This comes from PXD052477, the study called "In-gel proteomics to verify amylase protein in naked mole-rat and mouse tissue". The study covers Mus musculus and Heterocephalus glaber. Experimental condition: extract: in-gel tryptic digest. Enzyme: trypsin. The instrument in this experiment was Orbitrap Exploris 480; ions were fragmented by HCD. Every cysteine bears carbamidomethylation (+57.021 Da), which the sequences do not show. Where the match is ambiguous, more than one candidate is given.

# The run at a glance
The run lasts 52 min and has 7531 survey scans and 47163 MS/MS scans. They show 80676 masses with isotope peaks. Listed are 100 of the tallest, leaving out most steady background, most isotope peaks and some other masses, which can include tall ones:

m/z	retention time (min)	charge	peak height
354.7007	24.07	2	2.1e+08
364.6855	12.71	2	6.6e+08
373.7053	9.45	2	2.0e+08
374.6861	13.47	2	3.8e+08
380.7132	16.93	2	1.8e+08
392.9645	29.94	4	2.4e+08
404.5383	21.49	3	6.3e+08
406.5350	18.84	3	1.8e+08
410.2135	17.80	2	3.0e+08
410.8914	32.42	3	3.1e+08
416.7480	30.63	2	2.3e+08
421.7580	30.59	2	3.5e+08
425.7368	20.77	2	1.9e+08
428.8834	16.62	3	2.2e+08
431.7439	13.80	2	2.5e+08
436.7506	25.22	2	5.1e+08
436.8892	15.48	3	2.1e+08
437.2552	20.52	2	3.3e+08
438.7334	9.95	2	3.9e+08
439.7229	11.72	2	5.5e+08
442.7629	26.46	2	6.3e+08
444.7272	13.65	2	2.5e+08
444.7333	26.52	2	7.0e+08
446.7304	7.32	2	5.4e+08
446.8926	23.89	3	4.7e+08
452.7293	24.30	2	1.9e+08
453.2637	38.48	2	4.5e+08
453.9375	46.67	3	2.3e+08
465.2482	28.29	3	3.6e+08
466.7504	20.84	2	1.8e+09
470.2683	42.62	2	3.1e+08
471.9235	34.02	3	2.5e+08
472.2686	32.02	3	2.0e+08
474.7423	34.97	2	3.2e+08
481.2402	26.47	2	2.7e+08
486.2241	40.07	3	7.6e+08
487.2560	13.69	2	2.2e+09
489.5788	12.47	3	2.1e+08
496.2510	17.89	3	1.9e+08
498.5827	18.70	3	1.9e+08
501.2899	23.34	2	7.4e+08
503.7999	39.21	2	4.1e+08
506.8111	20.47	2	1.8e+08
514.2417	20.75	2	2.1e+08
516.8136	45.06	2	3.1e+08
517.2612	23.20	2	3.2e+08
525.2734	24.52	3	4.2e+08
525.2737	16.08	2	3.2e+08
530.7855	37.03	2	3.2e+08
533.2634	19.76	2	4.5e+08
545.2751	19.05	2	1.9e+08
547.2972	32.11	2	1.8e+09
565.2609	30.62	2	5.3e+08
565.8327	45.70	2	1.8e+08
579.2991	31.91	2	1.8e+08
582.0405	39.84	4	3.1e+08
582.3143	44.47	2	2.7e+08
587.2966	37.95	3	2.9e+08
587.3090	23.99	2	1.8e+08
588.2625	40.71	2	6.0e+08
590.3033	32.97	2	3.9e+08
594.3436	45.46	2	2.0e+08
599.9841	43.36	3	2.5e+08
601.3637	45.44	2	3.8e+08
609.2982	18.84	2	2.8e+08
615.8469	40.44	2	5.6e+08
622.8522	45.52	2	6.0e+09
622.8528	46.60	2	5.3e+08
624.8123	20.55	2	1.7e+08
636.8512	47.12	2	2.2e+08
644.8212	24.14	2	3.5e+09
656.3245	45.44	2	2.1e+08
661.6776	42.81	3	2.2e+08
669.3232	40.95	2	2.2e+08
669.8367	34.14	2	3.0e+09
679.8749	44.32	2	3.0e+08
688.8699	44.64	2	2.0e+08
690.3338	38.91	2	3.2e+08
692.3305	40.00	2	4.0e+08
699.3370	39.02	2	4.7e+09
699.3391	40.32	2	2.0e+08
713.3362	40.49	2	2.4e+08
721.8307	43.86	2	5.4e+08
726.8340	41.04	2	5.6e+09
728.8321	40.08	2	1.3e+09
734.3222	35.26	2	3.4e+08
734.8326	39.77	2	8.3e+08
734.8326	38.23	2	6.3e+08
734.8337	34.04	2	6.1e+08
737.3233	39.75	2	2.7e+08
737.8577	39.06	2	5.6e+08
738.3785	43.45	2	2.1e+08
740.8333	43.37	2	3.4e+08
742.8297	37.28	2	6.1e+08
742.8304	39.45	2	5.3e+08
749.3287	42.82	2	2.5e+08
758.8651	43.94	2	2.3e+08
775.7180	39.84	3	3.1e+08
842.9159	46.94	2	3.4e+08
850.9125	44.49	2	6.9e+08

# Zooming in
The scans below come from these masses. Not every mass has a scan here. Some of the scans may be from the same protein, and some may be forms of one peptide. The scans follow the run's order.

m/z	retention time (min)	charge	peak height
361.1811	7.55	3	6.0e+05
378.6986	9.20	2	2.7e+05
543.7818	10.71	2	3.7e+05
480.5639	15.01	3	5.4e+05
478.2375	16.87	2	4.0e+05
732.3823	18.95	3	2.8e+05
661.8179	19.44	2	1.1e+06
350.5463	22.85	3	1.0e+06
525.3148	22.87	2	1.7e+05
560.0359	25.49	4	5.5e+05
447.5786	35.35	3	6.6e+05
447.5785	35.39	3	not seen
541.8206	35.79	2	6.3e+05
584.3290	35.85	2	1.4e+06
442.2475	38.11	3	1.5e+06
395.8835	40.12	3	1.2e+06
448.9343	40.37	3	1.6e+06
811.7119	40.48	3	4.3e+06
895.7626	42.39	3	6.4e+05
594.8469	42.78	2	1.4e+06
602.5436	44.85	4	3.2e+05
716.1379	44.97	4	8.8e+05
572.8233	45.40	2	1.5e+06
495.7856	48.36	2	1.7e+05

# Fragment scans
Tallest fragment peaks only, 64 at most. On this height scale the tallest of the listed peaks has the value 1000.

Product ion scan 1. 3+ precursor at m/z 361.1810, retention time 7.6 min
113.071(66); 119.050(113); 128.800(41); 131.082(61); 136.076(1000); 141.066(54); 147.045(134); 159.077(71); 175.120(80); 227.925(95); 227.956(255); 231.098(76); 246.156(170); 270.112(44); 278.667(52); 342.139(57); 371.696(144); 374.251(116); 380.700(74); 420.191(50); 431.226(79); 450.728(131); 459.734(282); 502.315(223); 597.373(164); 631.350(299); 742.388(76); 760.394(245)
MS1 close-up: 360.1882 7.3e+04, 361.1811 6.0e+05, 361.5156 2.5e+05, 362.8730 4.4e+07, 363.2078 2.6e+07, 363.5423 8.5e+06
Marked peaks:
175.120,y1+ +R
246.156,y2+ +A
374.251,y3+ +K
502.315,y4+ +Q
631.350,y5+ +E
760.394,y6+ +E
380.700,y6++
431.226,y7++ +T
459.734,y8++ +G
742.388,y6-H2O+
371.696,y6-H2O++
450.728,y8-H2O++
131.082,int(GT-CO)
141.066,int(GT-H2O)
159.077,int(GT)
231.098,int(TE)
136.076,imm Y
Rank 1: YGTEEQKAR
Confidence: firm
Protein: Acyl-CoA dehydrogenase family member 10 isoform X1 (Acad10, A0AAX6QU34, Heterocephalus glaber)

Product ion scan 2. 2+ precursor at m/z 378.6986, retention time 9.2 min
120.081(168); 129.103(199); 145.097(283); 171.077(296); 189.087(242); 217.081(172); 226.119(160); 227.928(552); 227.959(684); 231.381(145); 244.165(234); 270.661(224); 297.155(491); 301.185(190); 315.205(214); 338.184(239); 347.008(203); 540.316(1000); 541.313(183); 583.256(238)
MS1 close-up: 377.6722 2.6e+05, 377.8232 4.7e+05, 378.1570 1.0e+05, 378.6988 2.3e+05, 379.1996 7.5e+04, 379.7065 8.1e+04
Marked peaks:
244.165,y2+ +PK
315.205,y3+ +A
540.316,y5+ +PQ
270.661,y5++
217.081,b2+ +TD
129.103,y1-H2O+
189.087,a2+
297.155,int(PQA)
Rank 1: TDPQAPK
Confidence: good
Protein: Acyl-CoA dehydrogenase family member 10 isoform X1 (Acad10, A0AAX6QU34, Heterocephalus glaber)

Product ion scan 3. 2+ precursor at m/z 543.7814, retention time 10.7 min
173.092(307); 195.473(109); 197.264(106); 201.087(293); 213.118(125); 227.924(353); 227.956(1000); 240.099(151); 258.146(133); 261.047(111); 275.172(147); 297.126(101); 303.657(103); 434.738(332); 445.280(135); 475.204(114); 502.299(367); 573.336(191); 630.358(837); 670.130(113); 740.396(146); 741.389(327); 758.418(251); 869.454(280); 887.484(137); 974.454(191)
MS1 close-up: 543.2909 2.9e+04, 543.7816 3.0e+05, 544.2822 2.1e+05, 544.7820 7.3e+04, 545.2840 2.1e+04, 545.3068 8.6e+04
Marked peaks:
275.172,y2+ +QK
445.280,y4+ +GL
502.299,y5+ +G
573.336,y6+ +A
630.358,y7+ +G
758.418,y8+ +Q
201.087,b2+ +AE
258.146,y2-NH3+
741.389,y8-NH3+
869.454,y9-NH3+
173.092,a2+
Rank 1: AEQQGAGGLQK
Confidence: firm
Protein: Haloacid dehalogenase-like hydrolase domain-containing 5 (Hdhd5, A0AAX6NVA6, Heterocephalus glaber)

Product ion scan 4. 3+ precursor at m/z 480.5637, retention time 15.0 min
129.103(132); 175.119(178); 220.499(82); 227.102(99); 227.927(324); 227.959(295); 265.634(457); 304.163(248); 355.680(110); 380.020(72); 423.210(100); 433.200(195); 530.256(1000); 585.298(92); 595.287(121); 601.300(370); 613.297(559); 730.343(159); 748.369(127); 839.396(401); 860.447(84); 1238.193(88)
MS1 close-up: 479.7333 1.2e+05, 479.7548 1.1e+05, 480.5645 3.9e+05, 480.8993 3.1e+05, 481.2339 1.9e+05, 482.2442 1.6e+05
Marked peaks:
175.119,y1+ +R
304.163,y2+ +E
433.200,y3+ +E
530.256,y4+ +P
265.634,y4++
601.300,y5+ +A
730.343,y6+ +E
613.297,b5+
355.680,b6++ +P
839.396,b7+ +E
595.287,b5-H2O+
585.298,a5+
227.102,int(EP)
Rank 1: TPREEPEAPEER
Confidence: firm
Protein: N-acetylglutamate synthase, mitochondrial (Nags, A0AAX6PV68, Heterocephalus glaber)

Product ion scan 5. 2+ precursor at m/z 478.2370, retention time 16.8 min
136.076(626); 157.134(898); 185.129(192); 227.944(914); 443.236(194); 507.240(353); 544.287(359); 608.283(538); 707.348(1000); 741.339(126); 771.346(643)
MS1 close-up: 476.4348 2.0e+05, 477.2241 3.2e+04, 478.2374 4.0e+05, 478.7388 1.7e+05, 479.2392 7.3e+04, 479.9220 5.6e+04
Marked peaks:
507.240,y4+
608.283,y5+ +T
771.346,y6+ +Y
185.129,b2+ +AI
443.236,y4-CH4SO+
544.287,y5-CH4SO+
707.348,y6-CH4SO+
157.134,a2+
136.076,imm Y
Rank 1: AIYTAM(ox)NR
Confidence: good
Protein: Acyl-CoA dehydrogenase family member 10 isoform X1 (Acad10, A0AAX6QU34, Heterocephalus glaber)

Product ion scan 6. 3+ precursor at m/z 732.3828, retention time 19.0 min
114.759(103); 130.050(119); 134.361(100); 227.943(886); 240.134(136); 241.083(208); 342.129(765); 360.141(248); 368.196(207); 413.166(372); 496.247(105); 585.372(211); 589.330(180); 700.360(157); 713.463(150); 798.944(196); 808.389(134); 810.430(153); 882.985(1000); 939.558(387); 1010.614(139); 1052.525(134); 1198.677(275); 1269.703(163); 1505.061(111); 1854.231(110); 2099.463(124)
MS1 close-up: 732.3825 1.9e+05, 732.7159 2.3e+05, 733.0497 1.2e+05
Marked peaks:
585.372,y6+
713.463,y7+ +K
939.558,y9+ +PE
1010.614,y10+ +A
1198.677,y12+ +ST
1269.703,y13+ +A
798.944,y16++ +AQQ
882.985,y18++ +PA
130.050,b1+ +(ac)-S
360.141,b3+ +ET
241.083,b2-H2O+
342.129,b3-H2O+
413.166,b4-H2O+
240.134,int(APA)
368.196,int(PAAQ)
Rank 1: (ac)-SETAPAAQQASTAPEKPAAAKK
Confidence: good
Protein: Histone H1.1 (LOC101710193, G5BQD5, Heterocephalus glaber)

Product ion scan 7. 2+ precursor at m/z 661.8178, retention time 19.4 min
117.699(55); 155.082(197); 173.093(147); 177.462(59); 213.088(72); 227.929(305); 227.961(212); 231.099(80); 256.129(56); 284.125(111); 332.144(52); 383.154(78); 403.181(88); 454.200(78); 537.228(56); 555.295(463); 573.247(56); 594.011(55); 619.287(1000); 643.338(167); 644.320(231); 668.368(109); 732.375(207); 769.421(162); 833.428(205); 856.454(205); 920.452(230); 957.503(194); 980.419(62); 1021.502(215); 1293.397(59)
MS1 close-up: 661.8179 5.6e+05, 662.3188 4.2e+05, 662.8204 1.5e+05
Marked peaks:
619.287,y5+
732.375,y6+ +I
833.428,y7+ +T
920.452,y8+ +S
1021.502,y9+ +T
173.093,b2+ +AT
403.181,b4+ +ET
769.421,y7-CH4SO+
856.454,y8-CH4SO+
957.503,y9-CH4SO+
155.082,b2-H2O+
284.125,b3-H2O+
573.247,b6-H2O+
213.088,int(TE-H2O)
231.099,int(TE)
332.144,int(TET)
Rank 1: ATETSTIPAM(ox)ER
Confidence: firm
Protein: Acyl-CoA dehydrogenase family member 10 isoform X1 (Acad10, A0AAX6QU34, Heterocephalus glaber)

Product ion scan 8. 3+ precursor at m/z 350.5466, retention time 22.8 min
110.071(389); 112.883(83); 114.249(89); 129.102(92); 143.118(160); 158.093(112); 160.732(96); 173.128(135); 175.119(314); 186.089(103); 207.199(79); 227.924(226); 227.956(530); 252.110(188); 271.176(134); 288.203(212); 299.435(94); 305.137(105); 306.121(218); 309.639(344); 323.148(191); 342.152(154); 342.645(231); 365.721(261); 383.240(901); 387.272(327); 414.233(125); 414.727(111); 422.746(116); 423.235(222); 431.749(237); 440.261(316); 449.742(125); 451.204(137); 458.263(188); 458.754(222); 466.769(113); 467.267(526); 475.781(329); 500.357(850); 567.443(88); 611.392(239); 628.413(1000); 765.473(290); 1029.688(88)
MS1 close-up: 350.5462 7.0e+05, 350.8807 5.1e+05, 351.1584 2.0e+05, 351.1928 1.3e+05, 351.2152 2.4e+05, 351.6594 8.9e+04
Marked peaks:
175.119,y1+ +R
288.203,y2+ +L
387.272,y3+ +V
500.357,y4+ +L
628.413,y5+ +Q
765.473,y6+ +H
383.240,y6++
440.261,y7++ +N
475.781,y8++ +A
158.093,y1-NH3+
271.176,y2-NH3+
611.392,y5-NH3+
431.749,y7-NH3++
467.267,y8-NH3++
143.118,a2+
252.110,int(NH)
323.148,int(ANH)
451.204,int(ANHQ)
110.071,imm H
Rank 1: VANHQLVLR
Confidence: firm
Protein: Acyl-CoA dehydrogenase family member 10 isoform X1 (Acad10, A0AAX6QU34, Heterocephalus glaber)

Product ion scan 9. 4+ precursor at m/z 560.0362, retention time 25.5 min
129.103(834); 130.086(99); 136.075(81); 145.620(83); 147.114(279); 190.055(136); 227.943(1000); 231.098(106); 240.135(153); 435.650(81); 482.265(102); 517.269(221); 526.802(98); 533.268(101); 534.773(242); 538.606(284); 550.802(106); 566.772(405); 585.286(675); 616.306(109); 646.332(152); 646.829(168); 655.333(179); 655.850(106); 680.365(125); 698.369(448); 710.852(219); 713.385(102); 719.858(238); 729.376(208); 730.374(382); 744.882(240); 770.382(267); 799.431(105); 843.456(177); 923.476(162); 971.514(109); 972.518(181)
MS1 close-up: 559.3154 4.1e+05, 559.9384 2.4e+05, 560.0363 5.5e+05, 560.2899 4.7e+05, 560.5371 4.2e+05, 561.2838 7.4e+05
Marked peaks:
147.114,y1+ +K
923.476,y7+
655.333,y10++ +EEK
719.858,y11++ +E
770.382,y12++ +T
585.286,b5+
698.369,b6+ +L
799.431,b7+ +T
129.103,y1-H2O+
130.086,y1-NH3+
646.332,y10-H2O++
646.829,y10-NH3++
710.852,y11-H2O++
680.365,b6-H2O+
136.075,imm Y
Rank 1: KPETELTEEEKYDQELKK
Confidence: good
Protein: Small ribosomal subunit protein uS7m (Mrps7, G5BNB9, Heterocephalus glaber)

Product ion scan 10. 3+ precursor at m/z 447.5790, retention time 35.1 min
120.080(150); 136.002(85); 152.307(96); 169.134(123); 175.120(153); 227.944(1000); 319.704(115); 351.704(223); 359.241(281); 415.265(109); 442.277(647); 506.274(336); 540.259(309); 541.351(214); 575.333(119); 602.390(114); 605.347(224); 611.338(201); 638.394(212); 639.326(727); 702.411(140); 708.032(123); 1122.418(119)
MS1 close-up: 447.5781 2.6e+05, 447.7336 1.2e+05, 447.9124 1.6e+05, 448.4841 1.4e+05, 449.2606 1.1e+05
Marked peaks:
175.120,y1+ +R
359.241,y3+ +AI
506.274,y4+ +M(ox)
605.347,y5+ +V
702.411,y6+ +P
351.704,y6++
540.259,b5+
639.326,b6+ +V
442.277,y4-CH4SO+
541.351,y5-CH4SO+
319.704,y6-CH4SO++
575.333,b6-CH4SO+
611.338,a6+
Rank 1: M(ox)VHVGVPVM(ox)AIR
Confidence: firm
Protein: WASH complex subunit 3 (Washc3, A0AAX6P6S0, Heterocephalus glaber)

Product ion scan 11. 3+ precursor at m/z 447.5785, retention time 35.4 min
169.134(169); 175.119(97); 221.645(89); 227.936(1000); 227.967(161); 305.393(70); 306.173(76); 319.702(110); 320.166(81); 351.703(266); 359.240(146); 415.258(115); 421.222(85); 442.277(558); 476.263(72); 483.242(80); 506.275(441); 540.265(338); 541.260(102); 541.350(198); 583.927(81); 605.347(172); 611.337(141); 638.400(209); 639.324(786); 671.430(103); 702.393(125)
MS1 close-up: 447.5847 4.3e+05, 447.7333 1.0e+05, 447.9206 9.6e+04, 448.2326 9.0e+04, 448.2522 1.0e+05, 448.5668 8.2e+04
The same precursor as scan 10 and at about the same time. Recurring here: that scan's b5+, b6+, y1+, y3+, y4+, y5+ and y6++.
Marked peaks:
175.119,y1+ +R
359.240,y3+ +AI
506.275,y4+ +M(ox)
605.347,y5+ +V
702.393,y6+ +P
351.703,y6++
483.242,b4+
540.265,b5+ +G
639.324,b6+ +V
320.166,b6++
442.277,y4-CH4SO+
541.350,y5-CH4SO+
638.400,y6-CH4SO+
319.702,y6-CH4SO++
476.263,b5-CH4SO+
611.337,a6+
Rank 1: M(ox)VHVGVPVM(ox)AIR
Confidence: firm
Protein: WASH complex subunit 3 (Washc3, A0AAX6P6S0, Heterocephalus glaber)

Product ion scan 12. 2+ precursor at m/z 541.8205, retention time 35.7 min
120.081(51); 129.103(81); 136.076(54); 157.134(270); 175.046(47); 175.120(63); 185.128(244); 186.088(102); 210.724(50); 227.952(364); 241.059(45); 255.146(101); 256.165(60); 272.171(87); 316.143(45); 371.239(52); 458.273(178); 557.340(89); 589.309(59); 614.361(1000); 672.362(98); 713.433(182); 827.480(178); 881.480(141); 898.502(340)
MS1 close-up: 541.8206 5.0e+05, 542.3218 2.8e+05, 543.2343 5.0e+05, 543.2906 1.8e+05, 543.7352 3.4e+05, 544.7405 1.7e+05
Marked peaks:
175.120,y1+ +R
272.171,y2+ +P
371.239,y3+ +V
458.273,y4+ +S
557.340,y5+ +V
614.361,y6+ +G
713.433,y7+ +V
827.480,y8+ +N
898.502,y9+ +A
185.128,b2+ +AL
256.165,b3+ +A
255.146,y2-NH3+
881.480,y9-NH3+
157.134,a2+
186.088,int(AN)
Rank 1: ALANVGVSVPR
Confidence: firm
Protein: Acyl-CoA dehydrogenase family member 10 isoform X1 (Acad10, A0AAX6QU34, Heterocephalus glaber)

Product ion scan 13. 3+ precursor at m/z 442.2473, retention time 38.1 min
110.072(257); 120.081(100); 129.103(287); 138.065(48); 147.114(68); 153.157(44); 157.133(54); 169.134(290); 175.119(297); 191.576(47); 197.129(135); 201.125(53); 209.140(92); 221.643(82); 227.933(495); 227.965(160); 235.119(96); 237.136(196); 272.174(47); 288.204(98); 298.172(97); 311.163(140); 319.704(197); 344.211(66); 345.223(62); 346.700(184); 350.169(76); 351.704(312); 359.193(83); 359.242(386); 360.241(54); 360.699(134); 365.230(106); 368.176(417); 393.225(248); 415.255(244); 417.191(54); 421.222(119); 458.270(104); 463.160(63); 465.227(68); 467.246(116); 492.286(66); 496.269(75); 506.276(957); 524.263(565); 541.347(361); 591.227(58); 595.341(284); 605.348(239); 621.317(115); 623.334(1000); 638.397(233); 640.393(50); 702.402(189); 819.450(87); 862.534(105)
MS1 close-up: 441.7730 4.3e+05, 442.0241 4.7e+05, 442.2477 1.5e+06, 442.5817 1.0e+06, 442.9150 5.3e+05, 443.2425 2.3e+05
Compared with scan 11, the neutral mass is about 15.99 Da lighter. The peaks in common include scan 11's y1+, y3+, y4+, y5+, y6+ and y6++. Moved by the same mass: scan 11's b4+ to 467.246, b5+ to 524.263, b6+ to 623.334.
Marked peaks:
175.119,y1+ +R
288.204,y2+ +I
359.242,y3+ +A
506.276,y4+ +M(ox)
605.348,y5+ +V
702.402,y6+ +P
351.704,y6++
368.176,b3+ +MVH
467.246,b4+ +V
524.263,b5+ +G
623.334,b6+ +V
360.699,b7++ +P
819.450,b8+ +V
541.347,y5-CH4SO+
638.397,y6-CH4SO+
319.704,y6-CH4SO++
350.169,b3-H2O+
496.269,a5+
595.341,a6+
169.134,int(VP-CO)
197.129,int(VP)
209.140,int(VH-CO)
237.136,int(VH)
393.225,int(VHVG)
110.072,imm H
Rank 1: MVHVGVPVM(ox)AIR
Confidence: firm
Protein: WASH complex subunit 3 (Washc3, A0AAX6P6S0, Heterocephalus glaber)

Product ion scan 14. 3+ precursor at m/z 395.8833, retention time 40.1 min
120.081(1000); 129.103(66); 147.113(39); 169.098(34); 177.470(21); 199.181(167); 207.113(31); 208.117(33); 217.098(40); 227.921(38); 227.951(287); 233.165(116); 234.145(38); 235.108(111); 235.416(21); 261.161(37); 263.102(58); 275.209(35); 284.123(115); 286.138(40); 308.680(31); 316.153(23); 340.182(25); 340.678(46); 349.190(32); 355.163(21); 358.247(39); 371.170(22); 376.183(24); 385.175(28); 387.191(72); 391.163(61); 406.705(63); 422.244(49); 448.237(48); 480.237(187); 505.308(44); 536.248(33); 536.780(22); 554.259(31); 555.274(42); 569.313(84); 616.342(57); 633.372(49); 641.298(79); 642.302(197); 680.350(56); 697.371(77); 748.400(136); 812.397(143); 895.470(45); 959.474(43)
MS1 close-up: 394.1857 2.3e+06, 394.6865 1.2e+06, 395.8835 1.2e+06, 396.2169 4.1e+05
Marked peaks:
147.113,y1+ +K
275.209,y2+ +K
422.244,y3+ +M(ox)
569.313,y4+ +F
697.371,y5+ +Q
349.190,y5++
812.397,y6+ +D
406.705,y6++
959.474,y7+ +F
480.237,y7++
536.780,y8++ +L
129.103,y1-H2O+
358.247,y3-CH4SO+
633.372,y5-CH4SO+
680.350,y5-NH3+
340.678,y5-NH3++
748.400,y6-CH4SO+
895.470,y7-CH4SO+
448.237,y7-CH4SO++
199.181,a2+
233.165,int(LF-CO)
235.108,int(FD-CO)
261.161,int(LF)
263.102,int(FD)
391.163,int(FDQ)
120.081,imm F
Rank 1: LLFDQFM(ox)KK
Confidence: firm
Protein: Acyl-coenzyme A thioesterase THEM4 (Them4, Q3UUI3, Mus musculus)

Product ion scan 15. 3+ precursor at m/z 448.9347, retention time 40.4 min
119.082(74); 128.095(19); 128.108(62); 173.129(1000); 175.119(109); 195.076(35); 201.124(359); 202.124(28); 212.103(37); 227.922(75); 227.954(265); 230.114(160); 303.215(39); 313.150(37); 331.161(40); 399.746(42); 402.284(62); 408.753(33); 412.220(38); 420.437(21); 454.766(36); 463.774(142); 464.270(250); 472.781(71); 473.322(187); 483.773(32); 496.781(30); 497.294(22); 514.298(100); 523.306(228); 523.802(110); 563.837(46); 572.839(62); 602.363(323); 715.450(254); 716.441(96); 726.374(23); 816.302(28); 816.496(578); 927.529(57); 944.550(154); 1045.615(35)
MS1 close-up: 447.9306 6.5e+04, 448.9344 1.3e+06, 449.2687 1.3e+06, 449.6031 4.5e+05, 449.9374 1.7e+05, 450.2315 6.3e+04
Marked peaks:
175.119,y1+ +R
303.215,y2+ +K
402.284,y3+ +V
473.322,y4+ +A
602.363,y5+ +E
715.450,y6+ +L
816.496,y7+ +T
408.753,y7++
944.550,y8+ +Q
472.781,y8++
1045.615,y9+ +T
523.306,y9++
572.839,y10++ +V
201.124,b2+ +SL
399.746,y7-H2O++
927.529,y8-NH3+
463.774,y8-H2O++
464.270,y8-NH3++
514.298,y9-H2O++
563.837,y10-H2O++
173.129,a2+
212.103,int(TQ-H2O)
230.114,int(TQ)
313.150,int(TQT-H2O)
331.161,int(TQT)
Rank 1: SLVTQTLEAVKR
Confidence: firm
Protein: Small ribosomal subunit protein uS7m (Mrps7, G5BNB9, Heterocephalus glaber)

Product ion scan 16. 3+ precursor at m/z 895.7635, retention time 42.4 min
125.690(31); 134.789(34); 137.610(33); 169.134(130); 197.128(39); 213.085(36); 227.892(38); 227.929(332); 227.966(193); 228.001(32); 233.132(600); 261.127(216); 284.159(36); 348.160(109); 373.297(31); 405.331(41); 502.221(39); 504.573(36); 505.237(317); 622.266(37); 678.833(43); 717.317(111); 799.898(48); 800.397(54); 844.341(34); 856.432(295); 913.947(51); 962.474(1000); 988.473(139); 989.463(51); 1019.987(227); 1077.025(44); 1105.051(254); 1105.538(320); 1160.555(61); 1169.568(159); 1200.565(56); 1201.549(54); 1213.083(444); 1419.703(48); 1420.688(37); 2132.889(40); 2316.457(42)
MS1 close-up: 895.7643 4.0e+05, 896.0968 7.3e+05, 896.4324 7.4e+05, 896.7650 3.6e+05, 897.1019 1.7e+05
Marked peaks:
505.237,y5+
717.317,y7+ +PD
988.473,y10+ +ATV
678.833,y13++ +RPD
799.898,y15++ +LE
856.432,y16++ +L
913.947,y17++ +D
962.474,y18++ +P
1019.987,y19++ +D
1105.051,y21++ +GL
1169.568,y22++ +E
1213.083,y23++ +S
261.127,b2+ +M(ox)I
348.160,b3+ +S
1160.555,y22-H2O++
197.128,b2-CH4SO+
284.159,b3-CH4SO+
233.132,a2+
800.397,y15++ isotope
Rank 1: M(ox)ISEGLDPDLLERPDATVPDGGSER
Confidence: firm
Protein: WASH complex subunit 3 (Washc3, A0AAX6P6S0, Heterocephalus glaber)

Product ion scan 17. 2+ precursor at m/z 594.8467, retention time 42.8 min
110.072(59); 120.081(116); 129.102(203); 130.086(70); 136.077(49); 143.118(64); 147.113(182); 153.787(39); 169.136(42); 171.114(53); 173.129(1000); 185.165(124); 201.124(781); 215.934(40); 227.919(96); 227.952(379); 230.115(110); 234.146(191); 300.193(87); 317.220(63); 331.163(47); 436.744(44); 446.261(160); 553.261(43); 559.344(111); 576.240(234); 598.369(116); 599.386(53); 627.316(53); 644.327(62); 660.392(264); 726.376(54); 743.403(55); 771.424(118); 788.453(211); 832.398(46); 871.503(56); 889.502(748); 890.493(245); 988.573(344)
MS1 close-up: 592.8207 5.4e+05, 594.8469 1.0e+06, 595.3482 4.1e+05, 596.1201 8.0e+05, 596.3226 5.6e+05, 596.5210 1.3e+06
Compared with scan 15, this peptide measures about 156.10 Da lighter. The peaks in common include that scan's b2+. Shifted by that mass: scan 15's y2+ to 147.113 (y1+ here), y4+ to 317.220 (y3+ here), y5+ to 446.261 (y4+ here), y6+ to 559.344 (y5+ here), y7+ to 660.392 (y6+ here).
Marked peaks:
147.113,y1+ +K
317.220,y3+ +AV
446.261,y4+ +E
559.344,y5+ +L
660.392,y6+ +T
788.453,y7+ +Q
889.502,y8+ +T
988.573,y9+ +V
201.124,b2+ +SL
300.193,b3+ +V
129.102,y1-H2O+
130.086,y1-NH3+
771.424,y7-NH3+
871.503,y8-H2O+
436.744,y8-NH3++
173.129,a2+
143.118,int(AV-CO)
171.114,int(AV)
230.115,int(TQ)
331.163,int(TQT)
Rank 1: SLVTQTLEAVK
Confidence: firm
Protein: Small ribosomal subunit protein uS7m (Mrps7, G5BNB9, Heterocephalus glaber)

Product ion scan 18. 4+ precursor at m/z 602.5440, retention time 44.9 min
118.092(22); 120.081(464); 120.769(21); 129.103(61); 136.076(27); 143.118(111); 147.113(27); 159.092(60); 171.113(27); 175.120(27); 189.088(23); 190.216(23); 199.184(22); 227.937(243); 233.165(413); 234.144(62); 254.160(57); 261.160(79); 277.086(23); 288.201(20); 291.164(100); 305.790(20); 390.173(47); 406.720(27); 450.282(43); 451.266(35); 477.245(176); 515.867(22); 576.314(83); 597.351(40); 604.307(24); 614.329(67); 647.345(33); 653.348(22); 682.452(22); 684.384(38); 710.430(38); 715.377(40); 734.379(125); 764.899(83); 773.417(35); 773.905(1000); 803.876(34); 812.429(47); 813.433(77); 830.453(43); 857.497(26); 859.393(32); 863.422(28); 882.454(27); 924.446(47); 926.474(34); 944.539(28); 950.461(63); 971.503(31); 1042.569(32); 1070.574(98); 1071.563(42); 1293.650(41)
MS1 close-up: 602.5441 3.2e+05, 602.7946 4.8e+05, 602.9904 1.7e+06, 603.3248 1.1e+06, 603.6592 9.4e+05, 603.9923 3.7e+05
Marked peaks:
175.120,y1+ +R
288.201,y2+ +I
451.266,y3+ +Y
614.329,y4+ +Y
715.377,y5+ +T
812.429,y6+ +P
406.720,y6++
926.474,y7+ +N
604.307,y10++ +GHS
803.876,y13++ +FDH
924.446,y15++ +LQ
171.113,b2+ +GL
859.393,y14-NH3++
143.118,a2+
390.173,int(LM(ox)E)
120.081,imm F
136.076,imm Y
Rank 1: GLM(ox)ELLQFDHGHSNPTYYIR
Confidence: firm
Protein: Acyl-CoA dehydrogenase family member 10 isoform X1 (Acad10, A0AAX6QU34, Heterocephalus glaber)

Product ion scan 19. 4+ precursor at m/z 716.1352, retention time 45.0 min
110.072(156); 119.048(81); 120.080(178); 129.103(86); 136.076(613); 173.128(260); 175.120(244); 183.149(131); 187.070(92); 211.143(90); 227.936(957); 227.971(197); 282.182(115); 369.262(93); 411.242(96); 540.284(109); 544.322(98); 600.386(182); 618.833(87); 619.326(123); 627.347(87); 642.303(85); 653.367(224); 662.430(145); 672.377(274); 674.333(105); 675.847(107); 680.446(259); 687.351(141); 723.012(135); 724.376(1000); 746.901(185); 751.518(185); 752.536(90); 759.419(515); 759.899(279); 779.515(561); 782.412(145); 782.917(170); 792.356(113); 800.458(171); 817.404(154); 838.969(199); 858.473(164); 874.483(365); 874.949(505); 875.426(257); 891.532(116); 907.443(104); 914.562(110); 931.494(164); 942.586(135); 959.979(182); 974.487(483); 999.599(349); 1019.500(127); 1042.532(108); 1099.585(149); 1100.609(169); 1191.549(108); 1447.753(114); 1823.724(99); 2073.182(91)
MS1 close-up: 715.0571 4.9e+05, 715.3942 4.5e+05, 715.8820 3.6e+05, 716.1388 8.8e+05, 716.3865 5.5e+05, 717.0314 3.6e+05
Marked peaks:
175.120,y1+ +R
411.242,y3+ +HV
540.284,y4+ +E
687.351,y5+ +F
1099.585,y9+
618.833,y10++ +H
675.847,y12++ +GG
1447.753,y13+ +P
724.376,y13++
759.899,y14++ +A
817.404,y15++ +D
959.979,y18++ +GLD
369.262,b3+ +VIR
680.446,b6+ +PLT
779.515,b7+ +V
942.586,b8+ +Y
999.599,b9+ +G
974.487,b19++
662.430,b6-H2O+
746.901,b14-H2O++
751.518,a7+
183.149,int(PL-CO)
187.070,int(DA)
211.143,int(PL)
110.072,imm H
120.080,imm F
136.076,imm Y
Rank 1: VIRPLTVYGLDDAPGGHGEILFEHVR via the M+1 peak
Confidence: firm
Protein: Acyl-CoA dehydrogenase family member 10 isoform X1 (Acad10, A0AAX6QU34, Heterocephalus glaber)

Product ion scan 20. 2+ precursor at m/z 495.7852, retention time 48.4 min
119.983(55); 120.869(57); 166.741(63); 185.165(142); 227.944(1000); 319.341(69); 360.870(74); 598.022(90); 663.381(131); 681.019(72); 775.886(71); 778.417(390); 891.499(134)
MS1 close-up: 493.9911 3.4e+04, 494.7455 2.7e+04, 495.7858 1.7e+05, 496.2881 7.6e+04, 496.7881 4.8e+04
Marked peaks:
663.381,y5+
778.417,y6+ +D
891.499,y7+ +L
185.165,a2+
Rank 1: VLDLDLFR
Confidence: good
Protein: Serine--tRNA ligase, cytoplasmic (Sars1, P26638, Mus musculus)

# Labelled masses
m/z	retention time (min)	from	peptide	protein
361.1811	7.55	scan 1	YGTEEQKAR	Acad10
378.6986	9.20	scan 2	TDPQAPK	Acad10
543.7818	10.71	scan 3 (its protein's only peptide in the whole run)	AEQQGAGGLQK	Hdhd5 (rests on one peptide)
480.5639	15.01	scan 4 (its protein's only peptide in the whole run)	TPREEPEAPEER	Nags (rests on one peptide)
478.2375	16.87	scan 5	AIYTAM(ox)NR	Acad10
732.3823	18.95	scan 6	(ac)-SETAPAAQQASTAPEKPAAAKK	Histone H1.1 (G5BQD5)
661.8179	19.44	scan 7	ATETSTIPAM(ox)ER	Acad10
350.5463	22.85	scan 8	VANHQLVLR	Acad10
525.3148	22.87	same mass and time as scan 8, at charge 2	VANHQLVLR	Acad10
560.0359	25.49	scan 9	KPETELTEEEKYDQELKK	Mrps7
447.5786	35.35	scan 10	M(ox)VHVGVPVM(ox)AIR	Washc3
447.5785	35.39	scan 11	M(ox)VHVGVPVM(ox)AIR	Washc3
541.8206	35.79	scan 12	ALANVGVSVPR	Acad10
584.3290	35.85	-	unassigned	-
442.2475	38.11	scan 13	MVHVGVPVM(ox)AIR	Washc3
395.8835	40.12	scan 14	LLFDQFM(ox)KK	Them4
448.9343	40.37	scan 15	SLVTQTLEAVKR	Mrps7
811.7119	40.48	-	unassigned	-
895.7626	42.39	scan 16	M(ox)ISEGLDPDLLERPDATVPDGGSER	Washc3
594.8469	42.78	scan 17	SLVTQTLEAVK	Mrps7
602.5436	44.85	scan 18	GLM(ox)ELLQFDHGHSNPTYYIR	Acad10
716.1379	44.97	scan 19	VIRPLTVYGLDDAPGGHGEILFEHVR via the M+1 peak	Acad10
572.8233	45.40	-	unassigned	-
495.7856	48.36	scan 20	VLDLDLFR	Sars1

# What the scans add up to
- Scans 1, 2, 5, 7, 8, 12, 18 and 19: 8 peptides of Acyl-CoA dehydrogenase family member 10 isoform X1 (Acad10, A0AAX6QU34, Heterocephalus glaber). These scans cover residues 284-312, 335-345, 386-393, 431-442, 770-778, 844-850 and 868-893 of its 1064 residues.
- Scans 9, 15 and 17: 3 peptides of Small ribosomal subunit protein uS7m (Mrps7, G5BNB9, Heterocephalus glaber). These scans cover residues 53-70 and 109-120 of its 242 residues.
- Scans 10, 11, 13 and 16: 2 peptides of WASH complex subunit 3 (Washc3, A0AAX6P6S0, Heterocephalus glaber). These scans cover residues 141-152 and 155-179 of its 192 residues.